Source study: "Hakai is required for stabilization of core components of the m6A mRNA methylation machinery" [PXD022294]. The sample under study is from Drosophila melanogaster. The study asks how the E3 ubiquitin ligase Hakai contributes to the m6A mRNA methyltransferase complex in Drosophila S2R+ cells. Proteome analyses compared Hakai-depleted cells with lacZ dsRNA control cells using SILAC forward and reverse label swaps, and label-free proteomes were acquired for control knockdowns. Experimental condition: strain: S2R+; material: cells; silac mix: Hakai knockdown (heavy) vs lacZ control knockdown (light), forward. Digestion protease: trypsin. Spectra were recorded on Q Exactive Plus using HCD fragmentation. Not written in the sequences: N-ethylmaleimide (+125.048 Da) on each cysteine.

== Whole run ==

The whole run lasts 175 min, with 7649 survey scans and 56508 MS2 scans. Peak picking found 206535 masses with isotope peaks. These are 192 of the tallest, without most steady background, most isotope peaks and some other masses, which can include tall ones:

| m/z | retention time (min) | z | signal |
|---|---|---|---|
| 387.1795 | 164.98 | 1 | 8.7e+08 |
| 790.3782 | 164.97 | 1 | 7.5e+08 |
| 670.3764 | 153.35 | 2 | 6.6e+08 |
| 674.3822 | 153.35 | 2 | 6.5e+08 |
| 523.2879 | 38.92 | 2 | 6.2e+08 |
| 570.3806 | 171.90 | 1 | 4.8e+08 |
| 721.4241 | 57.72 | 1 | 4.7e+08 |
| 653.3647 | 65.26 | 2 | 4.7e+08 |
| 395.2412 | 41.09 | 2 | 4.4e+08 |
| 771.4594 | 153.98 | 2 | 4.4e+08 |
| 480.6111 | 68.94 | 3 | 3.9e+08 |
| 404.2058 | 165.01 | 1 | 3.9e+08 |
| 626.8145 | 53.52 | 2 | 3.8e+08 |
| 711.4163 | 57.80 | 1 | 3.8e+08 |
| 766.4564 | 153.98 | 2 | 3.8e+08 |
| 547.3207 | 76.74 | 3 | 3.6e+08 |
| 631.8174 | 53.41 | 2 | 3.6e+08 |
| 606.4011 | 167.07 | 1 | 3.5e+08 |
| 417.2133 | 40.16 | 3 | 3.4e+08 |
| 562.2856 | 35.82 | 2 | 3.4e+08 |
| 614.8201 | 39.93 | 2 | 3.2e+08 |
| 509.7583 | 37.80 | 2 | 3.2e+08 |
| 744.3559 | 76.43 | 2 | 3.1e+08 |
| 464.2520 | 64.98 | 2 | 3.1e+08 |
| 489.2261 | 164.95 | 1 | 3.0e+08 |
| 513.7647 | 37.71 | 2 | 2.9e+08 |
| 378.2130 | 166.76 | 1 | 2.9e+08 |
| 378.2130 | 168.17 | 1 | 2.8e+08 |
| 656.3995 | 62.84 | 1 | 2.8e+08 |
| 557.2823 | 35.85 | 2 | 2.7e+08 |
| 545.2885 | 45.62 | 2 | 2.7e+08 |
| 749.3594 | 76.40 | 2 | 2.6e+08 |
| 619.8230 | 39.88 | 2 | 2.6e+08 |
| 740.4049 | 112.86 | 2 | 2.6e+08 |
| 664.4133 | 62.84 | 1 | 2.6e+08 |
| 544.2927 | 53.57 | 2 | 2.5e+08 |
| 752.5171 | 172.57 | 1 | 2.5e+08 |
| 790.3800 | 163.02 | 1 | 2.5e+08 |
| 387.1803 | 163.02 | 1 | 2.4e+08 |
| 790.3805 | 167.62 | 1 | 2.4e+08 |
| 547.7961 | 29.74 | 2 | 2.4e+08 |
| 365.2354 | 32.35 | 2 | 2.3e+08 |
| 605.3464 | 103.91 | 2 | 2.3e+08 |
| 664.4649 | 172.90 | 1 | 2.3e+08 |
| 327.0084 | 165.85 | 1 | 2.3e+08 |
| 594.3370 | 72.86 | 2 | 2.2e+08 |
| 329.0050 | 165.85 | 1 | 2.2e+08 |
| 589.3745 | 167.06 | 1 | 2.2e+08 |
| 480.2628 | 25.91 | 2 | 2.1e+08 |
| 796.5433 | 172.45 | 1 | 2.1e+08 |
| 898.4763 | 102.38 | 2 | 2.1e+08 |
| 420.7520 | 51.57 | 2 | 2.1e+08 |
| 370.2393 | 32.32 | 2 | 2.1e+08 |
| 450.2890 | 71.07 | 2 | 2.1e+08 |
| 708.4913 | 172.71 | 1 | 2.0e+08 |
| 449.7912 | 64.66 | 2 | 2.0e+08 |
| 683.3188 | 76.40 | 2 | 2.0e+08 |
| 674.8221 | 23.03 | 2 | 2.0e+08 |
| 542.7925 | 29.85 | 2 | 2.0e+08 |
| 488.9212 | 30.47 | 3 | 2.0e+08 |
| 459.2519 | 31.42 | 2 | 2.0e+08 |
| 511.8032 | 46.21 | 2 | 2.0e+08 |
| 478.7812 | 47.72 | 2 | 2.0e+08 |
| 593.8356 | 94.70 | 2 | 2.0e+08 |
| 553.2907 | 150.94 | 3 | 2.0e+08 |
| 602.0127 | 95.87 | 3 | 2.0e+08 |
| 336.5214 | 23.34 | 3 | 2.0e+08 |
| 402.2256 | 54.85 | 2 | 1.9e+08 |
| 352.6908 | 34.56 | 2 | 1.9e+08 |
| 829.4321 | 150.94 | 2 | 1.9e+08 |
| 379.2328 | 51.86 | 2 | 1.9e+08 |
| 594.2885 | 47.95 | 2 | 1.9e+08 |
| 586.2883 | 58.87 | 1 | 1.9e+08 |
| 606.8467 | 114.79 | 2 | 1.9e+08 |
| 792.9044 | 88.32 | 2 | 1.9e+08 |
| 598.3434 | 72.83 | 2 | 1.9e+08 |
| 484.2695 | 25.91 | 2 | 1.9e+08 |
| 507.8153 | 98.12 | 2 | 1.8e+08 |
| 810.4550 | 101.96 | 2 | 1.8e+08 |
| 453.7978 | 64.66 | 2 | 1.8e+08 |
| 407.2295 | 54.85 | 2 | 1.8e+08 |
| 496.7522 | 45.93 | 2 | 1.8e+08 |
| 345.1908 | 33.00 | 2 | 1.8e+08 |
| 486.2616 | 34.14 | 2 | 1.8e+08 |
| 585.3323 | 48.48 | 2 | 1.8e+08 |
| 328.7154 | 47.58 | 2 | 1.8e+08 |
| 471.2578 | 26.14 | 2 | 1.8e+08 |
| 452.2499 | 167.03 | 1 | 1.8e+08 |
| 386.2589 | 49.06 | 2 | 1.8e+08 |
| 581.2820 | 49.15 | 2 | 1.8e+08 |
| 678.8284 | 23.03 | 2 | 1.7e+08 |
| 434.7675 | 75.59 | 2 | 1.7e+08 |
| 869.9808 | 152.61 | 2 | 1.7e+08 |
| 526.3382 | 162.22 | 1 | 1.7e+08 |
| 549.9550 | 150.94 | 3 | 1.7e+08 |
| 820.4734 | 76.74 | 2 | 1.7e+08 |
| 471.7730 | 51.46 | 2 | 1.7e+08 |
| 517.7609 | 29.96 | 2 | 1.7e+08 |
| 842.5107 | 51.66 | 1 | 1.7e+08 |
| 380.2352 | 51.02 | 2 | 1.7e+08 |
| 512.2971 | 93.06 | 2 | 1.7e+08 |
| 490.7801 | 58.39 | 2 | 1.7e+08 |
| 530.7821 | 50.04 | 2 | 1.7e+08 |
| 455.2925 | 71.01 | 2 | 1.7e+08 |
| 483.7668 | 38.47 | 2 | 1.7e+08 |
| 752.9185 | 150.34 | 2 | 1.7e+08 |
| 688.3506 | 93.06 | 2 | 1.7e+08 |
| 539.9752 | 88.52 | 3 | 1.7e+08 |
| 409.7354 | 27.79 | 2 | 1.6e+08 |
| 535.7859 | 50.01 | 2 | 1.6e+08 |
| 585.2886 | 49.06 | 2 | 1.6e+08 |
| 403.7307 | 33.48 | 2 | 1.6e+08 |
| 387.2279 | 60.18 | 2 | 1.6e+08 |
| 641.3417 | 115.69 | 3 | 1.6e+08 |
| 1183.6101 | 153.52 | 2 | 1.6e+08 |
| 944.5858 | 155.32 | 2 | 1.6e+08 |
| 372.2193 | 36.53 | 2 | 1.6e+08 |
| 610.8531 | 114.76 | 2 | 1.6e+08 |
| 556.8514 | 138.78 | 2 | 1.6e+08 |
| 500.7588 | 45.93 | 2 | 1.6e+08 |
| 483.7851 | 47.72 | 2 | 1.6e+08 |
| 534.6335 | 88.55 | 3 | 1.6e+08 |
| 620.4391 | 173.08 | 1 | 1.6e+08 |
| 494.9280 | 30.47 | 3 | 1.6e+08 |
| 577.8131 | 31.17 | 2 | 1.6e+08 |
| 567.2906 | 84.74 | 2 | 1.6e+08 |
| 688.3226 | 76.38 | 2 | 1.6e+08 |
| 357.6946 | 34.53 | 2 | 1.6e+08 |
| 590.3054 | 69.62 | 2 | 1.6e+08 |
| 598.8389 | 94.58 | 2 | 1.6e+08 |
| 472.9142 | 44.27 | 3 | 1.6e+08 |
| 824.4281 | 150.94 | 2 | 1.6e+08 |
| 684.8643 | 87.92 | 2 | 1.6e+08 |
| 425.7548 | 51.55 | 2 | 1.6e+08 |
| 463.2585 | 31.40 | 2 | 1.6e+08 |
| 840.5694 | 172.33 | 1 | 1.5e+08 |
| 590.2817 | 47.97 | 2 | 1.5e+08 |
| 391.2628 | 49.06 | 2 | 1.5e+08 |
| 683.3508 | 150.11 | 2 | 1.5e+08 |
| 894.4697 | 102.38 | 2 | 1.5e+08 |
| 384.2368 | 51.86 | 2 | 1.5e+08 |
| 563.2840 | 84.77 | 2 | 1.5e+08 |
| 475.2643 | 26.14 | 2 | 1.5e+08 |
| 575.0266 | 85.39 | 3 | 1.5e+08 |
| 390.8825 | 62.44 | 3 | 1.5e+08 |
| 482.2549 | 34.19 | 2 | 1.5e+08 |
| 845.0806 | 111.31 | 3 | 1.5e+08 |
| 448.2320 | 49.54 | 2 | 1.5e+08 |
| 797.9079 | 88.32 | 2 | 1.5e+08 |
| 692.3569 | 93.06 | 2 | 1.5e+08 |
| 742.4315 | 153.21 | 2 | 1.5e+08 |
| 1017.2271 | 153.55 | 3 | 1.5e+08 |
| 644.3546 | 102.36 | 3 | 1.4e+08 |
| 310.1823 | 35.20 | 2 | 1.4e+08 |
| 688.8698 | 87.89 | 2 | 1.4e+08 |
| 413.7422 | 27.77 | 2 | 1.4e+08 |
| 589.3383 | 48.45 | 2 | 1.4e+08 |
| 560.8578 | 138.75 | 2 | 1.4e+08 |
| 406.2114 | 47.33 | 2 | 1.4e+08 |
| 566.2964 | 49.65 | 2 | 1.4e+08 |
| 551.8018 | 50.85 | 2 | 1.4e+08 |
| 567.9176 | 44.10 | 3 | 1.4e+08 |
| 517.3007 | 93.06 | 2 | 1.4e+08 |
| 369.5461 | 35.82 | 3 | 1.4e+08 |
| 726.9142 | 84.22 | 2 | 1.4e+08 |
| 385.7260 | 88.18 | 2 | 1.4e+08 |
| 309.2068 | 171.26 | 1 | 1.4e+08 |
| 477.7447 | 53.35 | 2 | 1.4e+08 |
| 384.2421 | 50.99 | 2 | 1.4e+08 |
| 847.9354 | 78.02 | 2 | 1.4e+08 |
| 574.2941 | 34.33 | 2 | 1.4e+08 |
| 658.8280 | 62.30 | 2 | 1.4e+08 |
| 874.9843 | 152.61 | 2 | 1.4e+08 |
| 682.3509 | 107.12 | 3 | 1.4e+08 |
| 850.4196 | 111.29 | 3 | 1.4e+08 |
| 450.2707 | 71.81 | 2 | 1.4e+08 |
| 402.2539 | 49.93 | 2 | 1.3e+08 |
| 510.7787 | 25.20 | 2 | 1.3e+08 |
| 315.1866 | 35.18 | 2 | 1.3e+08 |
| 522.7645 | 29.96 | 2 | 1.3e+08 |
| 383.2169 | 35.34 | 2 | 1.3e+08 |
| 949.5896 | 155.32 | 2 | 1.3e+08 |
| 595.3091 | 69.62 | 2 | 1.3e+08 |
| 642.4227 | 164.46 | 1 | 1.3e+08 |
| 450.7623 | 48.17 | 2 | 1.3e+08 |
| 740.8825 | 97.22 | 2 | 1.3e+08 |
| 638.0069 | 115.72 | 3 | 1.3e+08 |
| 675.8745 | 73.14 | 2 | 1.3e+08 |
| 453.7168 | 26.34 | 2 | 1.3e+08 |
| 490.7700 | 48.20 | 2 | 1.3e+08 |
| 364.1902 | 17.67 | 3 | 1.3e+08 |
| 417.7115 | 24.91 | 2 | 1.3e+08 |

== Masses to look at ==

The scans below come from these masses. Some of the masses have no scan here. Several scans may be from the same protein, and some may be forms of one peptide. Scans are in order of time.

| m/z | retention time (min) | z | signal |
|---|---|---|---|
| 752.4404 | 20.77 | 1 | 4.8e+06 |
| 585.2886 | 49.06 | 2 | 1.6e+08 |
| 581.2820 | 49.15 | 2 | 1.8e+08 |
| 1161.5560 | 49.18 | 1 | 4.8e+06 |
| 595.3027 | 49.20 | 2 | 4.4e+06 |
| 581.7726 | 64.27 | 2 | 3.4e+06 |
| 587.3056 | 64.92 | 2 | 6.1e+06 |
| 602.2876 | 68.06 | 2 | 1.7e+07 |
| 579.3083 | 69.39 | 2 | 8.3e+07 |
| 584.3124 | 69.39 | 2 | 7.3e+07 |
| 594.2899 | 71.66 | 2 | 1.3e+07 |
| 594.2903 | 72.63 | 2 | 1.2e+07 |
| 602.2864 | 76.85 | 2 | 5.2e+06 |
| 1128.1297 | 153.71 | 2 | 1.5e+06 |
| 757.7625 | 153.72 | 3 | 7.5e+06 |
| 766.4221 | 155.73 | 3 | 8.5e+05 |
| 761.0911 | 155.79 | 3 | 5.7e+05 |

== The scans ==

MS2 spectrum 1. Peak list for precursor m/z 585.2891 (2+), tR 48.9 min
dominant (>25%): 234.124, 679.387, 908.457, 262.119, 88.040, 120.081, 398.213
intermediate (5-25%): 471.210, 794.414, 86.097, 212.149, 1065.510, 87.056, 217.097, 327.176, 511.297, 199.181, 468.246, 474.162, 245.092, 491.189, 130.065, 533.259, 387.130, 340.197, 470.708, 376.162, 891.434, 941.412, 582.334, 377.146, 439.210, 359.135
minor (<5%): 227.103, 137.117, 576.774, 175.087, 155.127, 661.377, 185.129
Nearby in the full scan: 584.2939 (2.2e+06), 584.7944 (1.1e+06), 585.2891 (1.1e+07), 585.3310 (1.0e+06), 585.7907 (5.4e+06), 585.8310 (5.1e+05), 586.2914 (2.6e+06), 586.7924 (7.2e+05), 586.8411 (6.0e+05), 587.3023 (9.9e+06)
Ion assignments: 155.127 is y1 +K(+8), 212.149 is y2 +G, 327.176 is y3 +D, 398.213 is y4 +A, 511.297 is y5 +I, 582.334 is y6 +A, 679.387 is y7 +P, 340.197 is y7^2, 794.414 is y8 +D, 908.457 is y9 +N, 262.119 is b2 +NF, 376.162 is b3 +N, 491.189 is b4 +D, 137.117 is y1-H2O, 661.377 is y7-H2O, 891.434 is y9-NH3, 245.092 is b2-NH3, 359.135 is b3-NH3, 474.162 is b4-NH3, 87.056 is a1, 234.124 is a2, 576.774 is precursor-NH3^2, 185.129 is int. AI, 377.146 is int. FND, 468.246 is int. PAIAD, 86.097 is immonium L/I, 88.040 is immonium D, 120.081 is immonium F
First choice: NFNDPAIADGK(+8), probability 99%
Source protein: Fimbrin (Fim, O61604)

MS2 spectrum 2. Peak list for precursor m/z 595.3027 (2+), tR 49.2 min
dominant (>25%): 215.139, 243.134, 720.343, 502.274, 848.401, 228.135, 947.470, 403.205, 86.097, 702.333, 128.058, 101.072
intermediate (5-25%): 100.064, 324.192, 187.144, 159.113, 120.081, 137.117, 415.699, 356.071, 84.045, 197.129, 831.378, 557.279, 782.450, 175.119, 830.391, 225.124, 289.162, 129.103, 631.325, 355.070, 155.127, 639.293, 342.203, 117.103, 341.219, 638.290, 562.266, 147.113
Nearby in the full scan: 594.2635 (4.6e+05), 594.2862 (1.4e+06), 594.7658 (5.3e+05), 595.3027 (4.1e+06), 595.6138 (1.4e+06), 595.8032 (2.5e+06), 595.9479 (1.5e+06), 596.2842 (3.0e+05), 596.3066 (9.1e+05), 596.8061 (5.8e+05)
Ion assignments: 175.119 is y1 +R, 289.162 is y2 +N, 403.205 is y3 +N, 502.274 is y4 +V, 720.343 is y5 +W(diox), 848.401 is y6 +Q, 947.470 is y7 +V, 243.134 is b2 +EI, 342.203 is b3 +V, 831.378 is y6-NH3, 225.124 is b2-H2O, 324.192 is b3-H2O, 215.139 is a2, 228.135 is int. VQ, 341.219 is int. IVQ, 84.045 is immonium E-H2O, 86.097 is immonium L/I, 101.072 is immonium Q
First choice: EIVQW(diox)VNNR, probability 90%
Source protein: Fimbrin (Fim, O61604)

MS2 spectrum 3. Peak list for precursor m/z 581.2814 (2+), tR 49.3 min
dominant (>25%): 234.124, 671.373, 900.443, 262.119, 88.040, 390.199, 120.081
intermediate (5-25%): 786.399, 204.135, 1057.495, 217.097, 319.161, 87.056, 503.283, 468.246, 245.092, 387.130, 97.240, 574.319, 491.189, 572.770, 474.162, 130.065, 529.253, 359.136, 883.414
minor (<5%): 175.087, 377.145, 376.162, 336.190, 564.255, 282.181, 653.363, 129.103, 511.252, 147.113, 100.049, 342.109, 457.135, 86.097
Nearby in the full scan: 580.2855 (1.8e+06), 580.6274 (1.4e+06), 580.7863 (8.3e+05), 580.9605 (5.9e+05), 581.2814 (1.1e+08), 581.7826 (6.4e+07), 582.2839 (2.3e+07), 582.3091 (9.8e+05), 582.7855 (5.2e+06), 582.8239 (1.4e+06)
Compared with scan 1, the neutral mass is about 8.02 Da lighter. Recurring here: scan 1's b2, b3 and b4. Moved by the same mass: scan 1's y1 to 147.113, y2 to 204.135, y3 to 319.161, y4 to 390.199, y5 to 503.283.
Ion assignments: 147.113 is y1 +K, 204.135 is y2 +G, 319.161 is y3 +D, 390.199 is y4 +A, 503.283 is y5 +I, 574.319 is y6 +A, 671.373 is y7 +P, 336.190 is y7^2, 786.399 is y8 +D, 900.443 is y9 +N, 262.119 is b2 +NF, 376.162 is b3 +N, 491.189 is b4 +D, 129.103 is y1-H2O, 653.363 is y7-H2O, 883.414 is y9-NH3, 245.092 is b2-NH3, 359.136 is b3-NH3, 474.162 is b4-NH3, 87.056 is a1, 234.124 is a2, 572.770 is precursor-NH3^2, 282.181 is int. PAI, 377.145 is int. FND, 468.246 is int. PAIAD, 86.097 is immonium L/I, 88.040 is immonium D, 120.081 is immonium F
First choice: NFNDPAIADGK, probability 99%
Source protein: Fimbrin (Fim, O61604)

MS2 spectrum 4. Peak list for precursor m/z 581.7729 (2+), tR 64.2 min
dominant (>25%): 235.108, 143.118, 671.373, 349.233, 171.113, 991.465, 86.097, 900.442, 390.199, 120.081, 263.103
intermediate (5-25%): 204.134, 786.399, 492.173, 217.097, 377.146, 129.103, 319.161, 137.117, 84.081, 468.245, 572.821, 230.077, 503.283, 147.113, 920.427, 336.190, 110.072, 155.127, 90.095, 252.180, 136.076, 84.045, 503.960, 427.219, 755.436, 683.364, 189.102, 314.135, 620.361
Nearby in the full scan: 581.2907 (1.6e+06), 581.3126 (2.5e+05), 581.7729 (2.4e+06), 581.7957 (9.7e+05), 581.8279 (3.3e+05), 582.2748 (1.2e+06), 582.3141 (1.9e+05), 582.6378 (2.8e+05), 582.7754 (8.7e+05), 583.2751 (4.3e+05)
Relative to scan 3, the neutral mass is about 0.98 Da heavier. The peaks in common include scan 3's y2, y3, y4, y5, y7, y7^2, y8 and y9. Shifted by that mass: that scan's b2 to 263.103, b3 to 377.146, b4 to 492.173.
Ion assignments: 147.113 is y1 +K, 204.134 is y2 +G, 319.161 is y3 +D, 390.199 is y4 +A, 503.283 is y5 +I, 671.373 is y7 +PA, 336.190 is y7^2, 786.399 is y8 +D, 900.442 is y9 +N, 263.103 is b2 +N(deam)F, 377.146 is b3 +N, 492.173 is b4 +D, 129.103 is y1-H2O, 235.108 is a2, 230.077 is int. ND, 468.245 is int. PAIAD, 84.081 is immonium K-NH3, 86.097 is immonium L/I, 120.081 is immonium F
First choice: N(deam)FNDPAIADGK, probability 98%
Source protein: Fimbrin (Fim, O61604)

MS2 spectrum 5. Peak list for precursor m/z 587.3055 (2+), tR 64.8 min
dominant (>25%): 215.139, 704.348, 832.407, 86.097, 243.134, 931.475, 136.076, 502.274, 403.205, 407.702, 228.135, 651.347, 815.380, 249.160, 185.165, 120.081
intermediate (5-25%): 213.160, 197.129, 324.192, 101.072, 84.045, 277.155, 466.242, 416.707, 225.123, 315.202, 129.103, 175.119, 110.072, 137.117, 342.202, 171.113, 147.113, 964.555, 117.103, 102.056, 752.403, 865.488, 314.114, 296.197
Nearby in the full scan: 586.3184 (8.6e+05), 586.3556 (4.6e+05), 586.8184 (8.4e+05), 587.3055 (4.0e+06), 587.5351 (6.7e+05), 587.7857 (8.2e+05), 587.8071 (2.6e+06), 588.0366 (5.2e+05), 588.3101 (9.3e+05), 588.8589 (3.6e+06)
Compared with scan 2, the neutral mass is about 15.99 Da lighter. Recurring here: scan 2's b2, b3, y1, y3 and y4. Shifted by that mass: that scan's y5 to 704.348, y6 to 832.407, y7 to 931.475.
Ion assignments: 175.119 is y1 +R, 403.205 is y3 +NN, 502.274 is y4 +V, 704.348 is y5 +W(ox), 832.407 is y6 +Q, 416.707 is y6^2, 931.475 is y7 +V, 466.242 is y7^2, 243.134 is b2 +EI, 342.202 is b3 +V, 815.380 is y6-NH3, 225.123 is b2-H2O, 324.192 is b3-H2O, 102.056 is a1, 215.139 is a2, 185.165 is int. IV-CO, 213.160 is int. IV, 228.135 is int. VQ, 84.045 is immonium E-H2O, 86.097 is immonium L/I, 101.072 is immonium Q
First choice: EIVQW(ox)VNNR, probability 90%
Source protein: Fimbrin (Fim, O61604)

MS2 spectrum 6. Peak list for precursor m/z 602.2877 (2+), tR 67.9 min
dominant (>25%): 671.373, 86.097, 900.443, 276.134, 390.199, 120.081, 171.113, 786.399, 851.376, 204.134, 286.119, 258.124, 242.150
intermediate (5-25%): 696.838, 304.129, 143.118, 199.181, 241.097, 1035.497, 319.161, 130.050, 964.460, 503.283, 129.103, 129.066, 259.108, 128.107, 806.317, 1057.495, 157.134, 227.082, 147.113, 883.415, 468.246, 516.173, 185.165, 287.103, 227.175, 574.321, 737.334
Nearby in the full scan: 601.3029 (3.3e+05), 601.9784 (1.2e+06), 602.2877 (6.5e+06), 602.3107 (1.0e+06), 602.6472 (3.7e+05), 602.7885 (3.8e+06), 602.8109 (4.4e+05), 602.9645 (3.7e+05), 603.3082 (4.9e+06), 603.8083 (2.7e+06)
Ion assignments: 147.113 is y1 +K, 204.134 is y2 +G, 319.161 is y3 +D, 390.199 is y4 +A, 503.283 is y5 +I, 574.321 is y6 +A, 671.373 is y7 +P, 786.399 is y8 +D, 900.443 is y9 +N, 304.129 is b2 +(ac)-NF, 129.103 is y1-H2O, 883.415 is y9-NH3, 286.119 is b2-H2O, 287.103 is b2-NH3, 516.173 is b4-NH3, 129.066 is a1, 276.134 is a2, 468.246 is int. PAIAD, 86.097 is immonium L/I, 120.081 is immonium F
First choice: (ac)-NFNDPAIADGK, probability 35%
Source protein: Fimbrin (Fim, O61604), if the peptide is right

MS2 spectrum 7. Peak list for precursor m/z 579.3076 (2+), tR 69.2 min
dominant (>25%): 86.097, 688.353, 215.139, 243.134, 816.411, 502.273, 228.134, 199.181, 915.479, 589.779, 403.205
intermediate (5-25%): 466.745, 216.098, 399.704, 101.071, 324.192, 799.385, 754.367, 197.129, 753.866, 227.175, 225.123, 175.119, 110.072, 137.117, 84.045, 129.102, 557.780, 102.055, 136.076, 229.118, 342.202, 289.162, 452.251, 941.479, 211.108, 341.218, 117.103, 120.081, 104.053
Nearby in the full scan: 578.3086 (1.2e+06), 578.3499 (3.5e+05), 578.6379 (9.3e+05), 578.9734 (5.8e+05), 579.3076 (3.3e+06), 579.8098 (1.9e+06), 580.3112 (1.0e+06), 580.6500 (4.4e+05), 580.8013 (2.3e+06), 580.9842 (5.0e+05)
Compared with scan 5, this peptide measures about 16.00 Da lighter. The peaks in common include scan 5's b2, b3, y1, y3 and y4. Shifted by that mass: that scan's y5 to 688.353, y6 to 816.411, y7 to 915.479.
Ion assignments: 175.119 is y1 +R, 289.162 is y2 +N, 403.205 is y3 +N, 502.273 is y4 +V, 688.353 is y5 +W, 816.411 is y6 +Q, 915.479 is y7 +V, 243.134 is b2 +EI, 342.202 is b3 +V, 799.385 is y6-NH3, 225.123 is b2-H2O, 324.192 is b3-H2O, 452.251 is b4-H2O, 102.055 is a1, 215.139 is a2, 228.134 is int. VQ, 341.218 is int. IVQ, 84.045 is immonium E-H2O, 86.097 is immonium L/I, 101.071 is immonium Q
First choice: EIVQWVNNR, probability 99%
Source protein: Fimbrin (Fim, O61604)

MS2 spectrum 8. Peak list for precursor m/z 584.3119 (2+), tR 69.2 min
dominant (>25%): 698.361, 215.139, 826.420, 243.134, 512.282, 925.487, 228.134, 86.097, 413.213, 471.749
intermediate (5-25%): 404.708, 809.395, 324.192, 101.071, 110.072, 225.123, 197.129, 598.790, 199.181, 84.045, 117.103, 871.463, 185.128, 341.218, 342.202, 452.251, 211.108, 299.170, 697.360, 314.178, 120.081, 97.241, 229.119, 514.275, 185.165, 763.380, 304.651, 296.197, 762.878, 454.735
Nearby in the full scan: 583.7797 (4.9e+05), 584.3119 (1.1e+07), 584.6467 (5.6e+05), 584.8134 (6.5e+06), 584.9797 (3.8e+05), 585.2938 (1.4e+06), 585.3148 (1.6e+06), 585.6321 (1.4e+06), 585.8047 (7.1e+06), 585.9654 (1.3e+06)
Relative to scan 7, the neutral mass is about 10.01 Da heavier. Shared peaks include scan 7's b2 and b3. Shifted by that mass: scan 7's y1 to 185.128, y2 to 299.170, y3 to 413.213, y4 to 512.282, y5 to 698.361.
Ion assignments: 185.128 is y1 +R(+10), 299.170 is y2 +N, 413.213 is y3 +N, 512.282 is y4 +V, 698.361 is y5 +W, 826.420 is y6 +Q, 925.487 is y7 +V, 243.134 is b2 +EI, 342.202 is b3 +V, 809.395 is y6-NH3, 454.735 is y7-NH3^2, 225.123 is b2-H2O, 324.192 is b3-H2O, 452.251 is b4-H2O, 215.139 is a2, 228.134 is int. VQ, 341.218 is int. IVQ, 84.045 is immonium E-H2O, 86.097 is immonium L/I, 101.071 is immonium Q
First choice: EIVQWVNNR(+10), probability 99%
Source protein: Fimbrin (Fim, O61604)

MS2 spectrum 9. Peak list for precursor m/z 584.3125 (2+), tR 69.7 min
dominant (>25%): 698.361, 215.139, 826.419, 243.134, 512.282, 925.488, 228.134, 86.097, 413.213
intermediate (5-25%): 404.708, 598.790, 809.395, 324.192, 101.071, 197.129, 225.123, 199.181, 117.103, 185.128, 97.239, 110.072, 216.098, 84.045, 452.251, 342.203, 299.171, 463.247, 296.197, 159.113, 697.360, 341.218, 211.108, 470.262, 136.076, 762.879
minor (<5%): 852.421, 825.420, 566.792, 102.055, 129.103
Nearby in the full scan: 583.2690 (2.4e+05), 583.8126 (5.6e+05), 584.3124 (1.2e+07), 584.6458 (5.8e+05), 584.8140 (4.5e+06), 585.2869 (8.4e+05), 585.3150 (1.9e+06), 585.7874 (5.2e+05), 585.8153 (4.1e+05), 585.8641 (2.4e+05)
The same precursor as scan 8 and at about the same time. Shared peaks include scan 8's b3, y1, y2, y3, y4, y5, y6 and y7.
Ion assignments: 185.128 is y1 +R(+10), 299.171 is y2 +N, 413.213 is y3 +N, 512.282 is y4 +V, 698.361 is y5 +W, 826.419 is y6 +Q, 925.488 is y7 +V, 463.247 is y7^2, 243.134 is b2 +EI, 342.203 is b3 +V, 470.262 is b4 +Q, 809.395 is y6-NH3, 225.123 is b2-H2O, 324.192 is b3-H2O, 452.251 is b4-H2O, 852.421 is b7-NH3, 102.055 is a1, 215.139 is a2, 228.134 is int. VQ, 341.218 is int. IVQ, 84.045 is immonium E-H2O, 86.097 is immonium L/I, 101.071 is immonium Q
First choice: EIVQWVNNR(+10), probability 99%
Source protein: Fimbrin (Fim, O61604)

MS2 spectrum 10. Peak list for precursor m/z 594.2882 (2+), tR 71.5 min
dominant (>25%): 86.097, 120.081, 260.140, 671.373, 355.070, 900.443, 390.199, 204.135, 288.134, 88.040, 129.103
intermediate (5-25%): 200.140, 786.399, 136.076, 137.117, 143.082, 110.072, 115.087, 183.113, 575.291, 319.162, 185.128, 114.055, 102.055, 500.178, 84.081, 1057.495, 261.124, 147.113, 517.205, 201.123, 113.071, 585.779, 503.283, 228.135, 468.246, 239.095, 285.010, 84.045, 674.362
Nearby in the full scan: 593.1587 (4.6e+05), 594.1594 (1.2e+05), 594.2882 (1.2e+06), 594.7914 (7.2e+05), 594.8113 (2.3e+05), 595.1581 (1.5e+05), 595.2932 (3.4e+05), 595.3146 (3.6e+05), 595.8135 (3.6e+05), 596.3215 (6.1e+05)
Against scan 3, this peptide measures about 26.01 Da heavier. The peaks in common include that scan's y1, y2, y3, y4, y5, y7, y8 and y9. Moved by the same mass: scan 3's b2 to 288.134, b4 to 517.205.
Ion assignments: 147.113 is y1 +K, 204.135 is y2 +G, 319.162 is y3 +D, 390.199 is y4 +A, 503.283 is y5 +I, 671.373 is y7 +PA, 786.399 is y8 +D, 900.443 is y9 +N, 288.134 is b2 +(+26)-NF, 517.205 is b4 +ND, 129.103 is y1-H2O, 500.178 is b4-NH3, 113.071 is a1, 260.140 is a2, 585.779 is precursor-NH3^2, 185.128 is int. AI, 468.246 is int. PAIAD, 84.081 is immonium K-NH3, 86.097 is immonium L/I, 88.040 is immonium D, 120.081 is immonium F
First choice: (+26)-NFNDPAIADGK, probability 80%
Source protein: Fimbrin (Fim, O61604), if the peptide is right

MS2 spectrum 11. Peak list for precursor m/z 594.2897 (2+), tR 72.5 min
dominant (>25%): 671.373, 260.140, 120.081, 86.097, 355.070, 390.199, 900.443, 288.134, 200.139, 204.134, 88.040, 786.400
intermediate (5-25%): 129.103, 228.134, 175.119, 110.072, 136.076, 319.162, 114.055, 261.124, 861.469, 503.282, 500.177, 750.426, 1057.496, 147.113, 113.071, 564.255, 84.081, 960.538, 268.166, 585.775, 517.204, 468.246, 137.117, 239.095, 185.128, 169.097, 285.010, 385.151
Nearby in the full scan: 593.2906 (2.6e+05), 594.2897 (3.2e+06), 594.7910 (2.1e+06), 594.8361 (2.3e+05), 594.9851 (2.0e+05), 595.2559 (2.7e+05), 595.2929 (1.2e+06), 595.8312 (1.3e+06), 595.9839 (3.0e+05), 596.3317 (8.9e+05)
Ion assignments: 147.113 is y1 +K, 204.134 is y2 +G, 319.162 is y3 +D, 390.199 is y4 +A, 503.282 is y5 +I, 671.373 is y7 +PA, 786.400 is y8 +D, 900.443 is y9 +N, 288.134 is b2 +(+26)-NF, 517.204 is b4 +ND, 129.103 is y1-H2O, 385.151 is b3-NH3, 500.177 is b4-NH3, 113.071 is a1, 260.140 is a2, 585.775 is precursor-NH3^2, 169.097 is int. PA, 185.128 is int. AI, 468.246 is int. PAIAD, 84.081 is immonium K-NH3, 86.097 is immonium L/I, 88.040 is immonium D, 120.081 is immonium F
First choice: (+26)-NFNDPAIADGK, probability 45%
Source protein: Fimbrin (Fim, O61604), if the peptide is right

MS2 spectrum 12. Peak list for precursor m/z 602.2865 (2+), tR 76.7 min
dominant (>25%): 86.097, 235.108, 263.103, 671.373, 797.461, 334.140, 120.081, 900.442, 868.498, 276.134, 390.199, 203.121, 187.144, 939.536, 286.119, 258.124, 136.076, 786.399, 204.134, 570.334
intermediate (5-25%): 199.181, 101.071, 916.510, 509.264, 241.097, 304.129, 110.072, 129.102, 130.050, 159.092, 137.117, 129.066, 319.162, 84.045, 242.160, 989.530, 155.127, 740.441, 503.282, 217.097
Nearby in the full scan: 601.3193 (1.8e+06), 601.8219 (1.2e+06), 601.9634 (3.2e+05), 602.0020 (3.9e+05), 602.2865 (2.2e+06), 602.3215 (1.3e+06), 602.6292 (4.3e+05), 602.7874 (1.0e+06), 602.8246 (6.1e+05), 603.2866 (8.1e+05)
Relative to scan 3, the neutral mass is about 42.01 Da heavier. The peaks in common include scan 3's y2, y3, y4, y5, y7, y8 and y9. Shifted by that mass: scan 3's b2 to 304.129.
Ion assignments: 204.134 is y2 +GK, 319.162 is y3 +D, 390.199 is y4 +A, 503.282 is y5 +I, 671.373 is y7 +PA, 786.399 is y8 +D, 900.442 is y9 +N, 304.129 is b2 +(ac)-NF, 129.102 is y1-H2O, 286.119 is b2-H2O, 129.066 is a1, 276.134 is a2, 86.097 is immonium L/I, 120.081 is immonium F
First choice: (ac)-NFNDPAIADGK, probability 75%
Source protein: Fimbrin (Fim, O61604), if the peptide is right

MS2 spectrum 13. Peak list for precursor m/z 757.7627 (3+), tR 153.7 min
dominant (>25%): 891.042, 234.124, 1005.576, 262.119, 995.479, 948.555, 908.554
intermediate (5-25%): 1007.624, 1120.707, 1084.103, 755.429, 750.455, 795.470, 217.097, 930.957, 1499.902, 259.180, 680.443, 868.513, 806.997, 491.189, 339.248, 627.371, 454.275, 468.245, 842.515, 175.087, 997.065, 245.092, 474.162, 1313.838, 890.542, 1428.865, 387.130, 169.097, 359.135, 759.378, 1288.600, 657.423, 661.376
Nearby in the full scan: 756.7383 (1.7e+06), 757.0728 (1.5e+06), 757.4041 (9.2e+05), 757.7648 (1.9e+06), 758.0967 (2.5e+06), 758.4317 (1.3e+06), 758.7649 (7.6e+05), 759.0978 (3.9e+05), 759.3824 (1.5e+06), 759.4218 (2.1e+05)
Against scan 1, the neutral mass is about 1101.70 Da heavier. Shared peaks include that scan's b2 and b4. Shifted by that mass, divided by the ion's charge: scan 1's y2 to 1313.838 (y12 here), y3 to 1428.865 (y13 here), y4 to 1499.902 (y14 here), y7^2 to 891.042 (y17^2 here).
Ion assignments: 339.248 is y3 +AIK(+8), 454.275 is y4 +D, 680.443 is y6 +LI, 795.470 is y7 +D, 908.554 is y8 +I, 1007.624 is y9 +V, 1120.707 is y10 +I, 1313.838 is y12 +GK(+8), 657.423 is y12^2, 1428.865 is y13 +D, 1499.902 is y14 +A, 750.455 is y14^2, 806.997 is y15^2 +I, 842.515 is y16^2 +A, 891.042 is y17^2 +P, 948.555 is y18^2 +D, 1005.576 is y19^2 +N, 262.119 is b2 +NF, 491.189 is b4 +ND, 890.542 is y8-H2O, 997.065 is y19-NH3^2, 245.092 is b2-NH3, 359.135 is b3-NH3, 474.162 is b4-NH3, 234.124 is a2, 169.097 is int. PA, 468.245 is int. PAIAD
First choice: NFNDPAIADGK(+8)IVIDLIDAIK(+8), probability 99%
Source protein: Fimbrin (Fim, O61604)

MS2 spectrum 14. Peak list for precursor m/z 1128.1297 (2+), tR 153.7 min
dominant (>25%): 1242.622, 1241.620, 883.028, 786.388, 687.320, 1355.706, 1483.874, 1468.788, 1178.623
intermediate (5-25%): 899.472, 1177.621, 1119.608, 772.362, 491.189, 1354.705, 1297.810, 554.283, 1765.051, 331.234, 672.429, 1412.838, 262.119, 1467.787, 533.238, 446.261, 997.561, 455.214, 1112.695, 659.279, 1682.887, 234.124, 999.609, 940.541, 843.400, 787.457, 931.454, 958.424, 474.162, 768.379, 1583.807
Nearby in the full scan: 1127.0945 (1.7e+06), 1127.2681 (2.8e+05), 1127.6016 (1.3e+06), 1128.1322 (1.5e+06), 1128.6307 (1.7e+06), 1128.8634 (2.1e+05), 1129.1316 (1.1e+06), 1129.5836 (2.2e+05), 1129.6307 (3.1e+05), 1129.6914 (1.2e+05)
Compared with scan 13, the neutral mass is about 16.02 Da lighter. Shared peaks include that scan's b2 and b4. Moved by the same mass, divided by the ion's charge: scan 13's y12 to 1297.810, y13 to 1412.838, y14 to 1483.874, y17^2 to 883.028, y18^2 to 940.541.
Ion assignments: 331.234 is y3 +AIK, 446.261 is y4 +D, 672.429 is y6 +LI, 787.457 is y7 +D, 999.609 is y9 +VI, 1112.695 is y10 +I, 1297.810 is y12 +GK, 1412.838 is y13 +D, 1483.874 is y14 +A, 1765.051 is y17 +PAI, 883.028 is y17^2, 940.541 is y18^2 +D, 997.561 is y19^2 +N, 262.119 is b2 +NF, 491.189 is b4 +ND, 659.279 is b6 +PA, 772.362 is b7 +I, 843.400 is b8 +A, 958.424 is b9 +D, 1355.706 is b13, 1468.788 is b14 +I, 1583.807 is b15 +D, 474.162 is b4-NH3, 234.124 is a2, 1119.608 is precursor-NH3^2
First choice: NFNDPAIADGKIVIDLIDAIK, probability 90%
Source protein: Fimbrin (Fim, O61604)

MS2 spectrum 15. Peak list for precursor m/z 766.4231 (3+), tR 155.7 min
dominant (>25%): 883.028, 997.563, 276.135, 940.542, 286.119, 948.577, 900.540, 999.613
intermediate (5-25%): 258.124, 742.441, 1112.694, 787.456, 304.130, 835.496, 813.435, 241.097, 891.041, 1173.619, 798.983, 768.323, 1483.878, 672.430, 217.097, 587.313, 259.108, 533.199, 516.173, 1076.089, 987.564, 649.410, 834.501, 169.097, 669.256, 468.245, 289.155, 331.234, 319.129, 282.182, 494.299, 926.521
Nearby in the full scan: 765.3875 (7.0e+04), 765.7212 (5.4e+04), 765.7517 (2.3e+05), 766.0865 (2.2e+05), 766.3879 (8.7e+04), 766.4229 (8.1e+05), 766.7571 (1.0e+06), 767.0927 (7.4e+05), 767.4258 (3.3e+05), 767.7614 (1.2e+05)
Relative to scan 14, the neutral mass is about 42.00 Da heavier. Shared peaks include scan 14's y6, y7, y9, y10, y14, y17^2, y18^2 and y19^2. Moved by the same mass: scan 14's b2 to 304.130, b4 to 533.199.
Ion assignments: 331.234 is y3 +AIK, 672.430 is y6 +LID, 787.456 is y7 +D, 900.540 is y8 +I, 999.613 is y9 +V, 1112.694 is y10 +I, 649.410 is y12^2 +GK, 1483.878 is y14 +AD, 742.441 is y14^2, 798.983 is y15^2 +I, 834.501 is y16^2 +A, 883.028 is y17^2 +P, 940.542 is y18^2 +D, 997.563 is y19^2 +N, 304.130 is b2 +(ac)-NF, 533.199 is b4 +ND, 286.119 is b2-H2O, 516.173 is b4-NH3, 276.135 is a2, 169.097 is int. PA, 282.182 is int. PAI, 468.245 is int. PAIAD
First choice: (ac)-NFNDPAIADGKIVIDLIDAIK, probability 65%
Source protein: Fimbrin (Fim, O61604), if the peptide is right

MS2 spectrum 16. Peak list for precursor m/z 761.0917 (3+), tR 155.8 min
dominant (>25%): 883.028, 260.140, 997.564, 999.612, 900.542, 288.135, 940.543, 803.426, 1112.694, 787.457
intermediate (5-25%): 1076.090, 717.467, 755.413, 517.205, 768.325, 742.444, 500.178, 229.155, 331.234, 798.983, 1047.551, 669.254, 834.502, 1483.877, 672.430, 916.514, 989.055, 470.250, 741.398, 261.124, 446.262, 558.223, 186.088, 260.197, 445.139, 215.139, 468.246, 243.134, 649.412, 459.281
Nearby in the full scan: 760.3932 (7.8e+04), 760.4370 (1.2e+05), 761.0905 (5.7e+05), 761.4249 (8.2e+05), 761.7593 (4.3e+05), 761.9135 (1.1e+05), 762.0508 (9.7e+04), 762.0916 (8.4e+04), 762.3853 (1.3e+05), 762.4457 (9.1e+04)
Compared with scan 14, the neutral mass is about 26.01 Da heavier. Recurring here: that scan's y6, y7, y9, y10, y14, y17^2, y18^2 and y19^2. Shifted by that mass: that scan's b2 to 288.135, b4 to 517.205.
Ion assignments: 260.197 is y2 +IK, 331.234 is y3 +A, 446.262 is y4 +D, 672.430 is y6 +LI, 787.457 is y7 +D, 900.542 is y8 +I, 999.612 is y9 +V, 1112.694 is y10 +I, 649.412 is y12^2 +GK, 1483.877 is y14 +AD, 742.444 is y14^2, 798.983 is y15^2 +I, 834.502 is y16^2 +A, 883.028 is y17^2 +P, 940.543 is y18^2 +D, 997.564 is y19^2 +N, 288.135 is b2 +(+26)-NF, 517.205 is b4 +ND, 989.055 is y19-NH3^2, 500.178 is b4-NH3, 260.140 is a2, 755.413 is precursor-NH3^3, 468.246 is int. PAIAD
First choice: (+26)-NFNDPAIADGKIVIDLIDAIK, probability 70%
Source protein: Fimbrin (Fim, O61604), if the peptide is right

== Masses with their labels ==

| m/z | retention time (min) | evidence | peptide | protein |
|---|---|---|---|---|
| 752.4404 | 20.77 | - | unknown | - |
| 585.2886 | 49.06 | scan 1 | NFNDPAIADGK(+8) | Fim |
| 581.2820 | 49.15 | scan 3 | NFNDPAIADGK | Fim |
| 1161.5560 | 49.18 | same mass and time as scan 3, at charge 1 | NFNDPAIADGK | Fim |
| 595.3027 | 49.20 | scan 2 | EIVQW(diox)VNNR | Fim |
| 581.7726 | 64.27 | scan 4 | N(deam)FNDPAIADGK | Fim |
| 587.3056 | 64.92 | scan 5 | EIVQW(ox)VNNR | Fim |
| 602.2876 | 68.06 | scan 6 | (ac)-NFNDPAIADGK (only a guess) | Fim, if the peptide is right |
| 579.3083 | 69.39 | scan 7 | EIVQWVNNR | Fim |
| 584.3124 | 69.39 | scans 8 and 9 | EIVQWVNNR(+10) | Fim |
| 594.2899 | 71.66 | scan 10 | (+26)-NFNDPAIADGK (uncertain) | Fim, if the peptide is right |
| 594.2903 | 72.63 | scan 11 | (+26)-NFNDPAIADGK (only a guess) | Fim, if the peptide is right |
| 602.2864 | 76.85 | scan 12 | (ac)-NFNDPAIADGK (uncertain) | Fim, if the peptide is right |
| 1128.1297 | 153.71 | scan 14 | NFNDPAIADGKIVIDLIDAIK | Fim |
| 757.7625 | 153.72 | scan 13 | NFNDPAIADGK(+8)IVIDLIDAIK(+8) | Fim |
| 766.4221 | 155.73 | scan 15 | (ac)-NFNDPAIADGKIVIDLIDAIK (uncertain) | Fim, if the peptide is right |
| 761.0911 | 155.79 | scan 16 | (+26)-NFNDPAIADGKIVIDLIDAIK (uncertain) | Fim, if the peptide is right |

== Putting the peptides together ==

- Scans 1, 2, 3, 4, 5, 7, 8, 9, 13 and 14: 3 peptides of Fimbrin (Fim, O61604). These scans cover residues 517-525 and 537-557 of its 640 residues. Scans 6, 10, 11, 12, 15 and 16 may belong here too.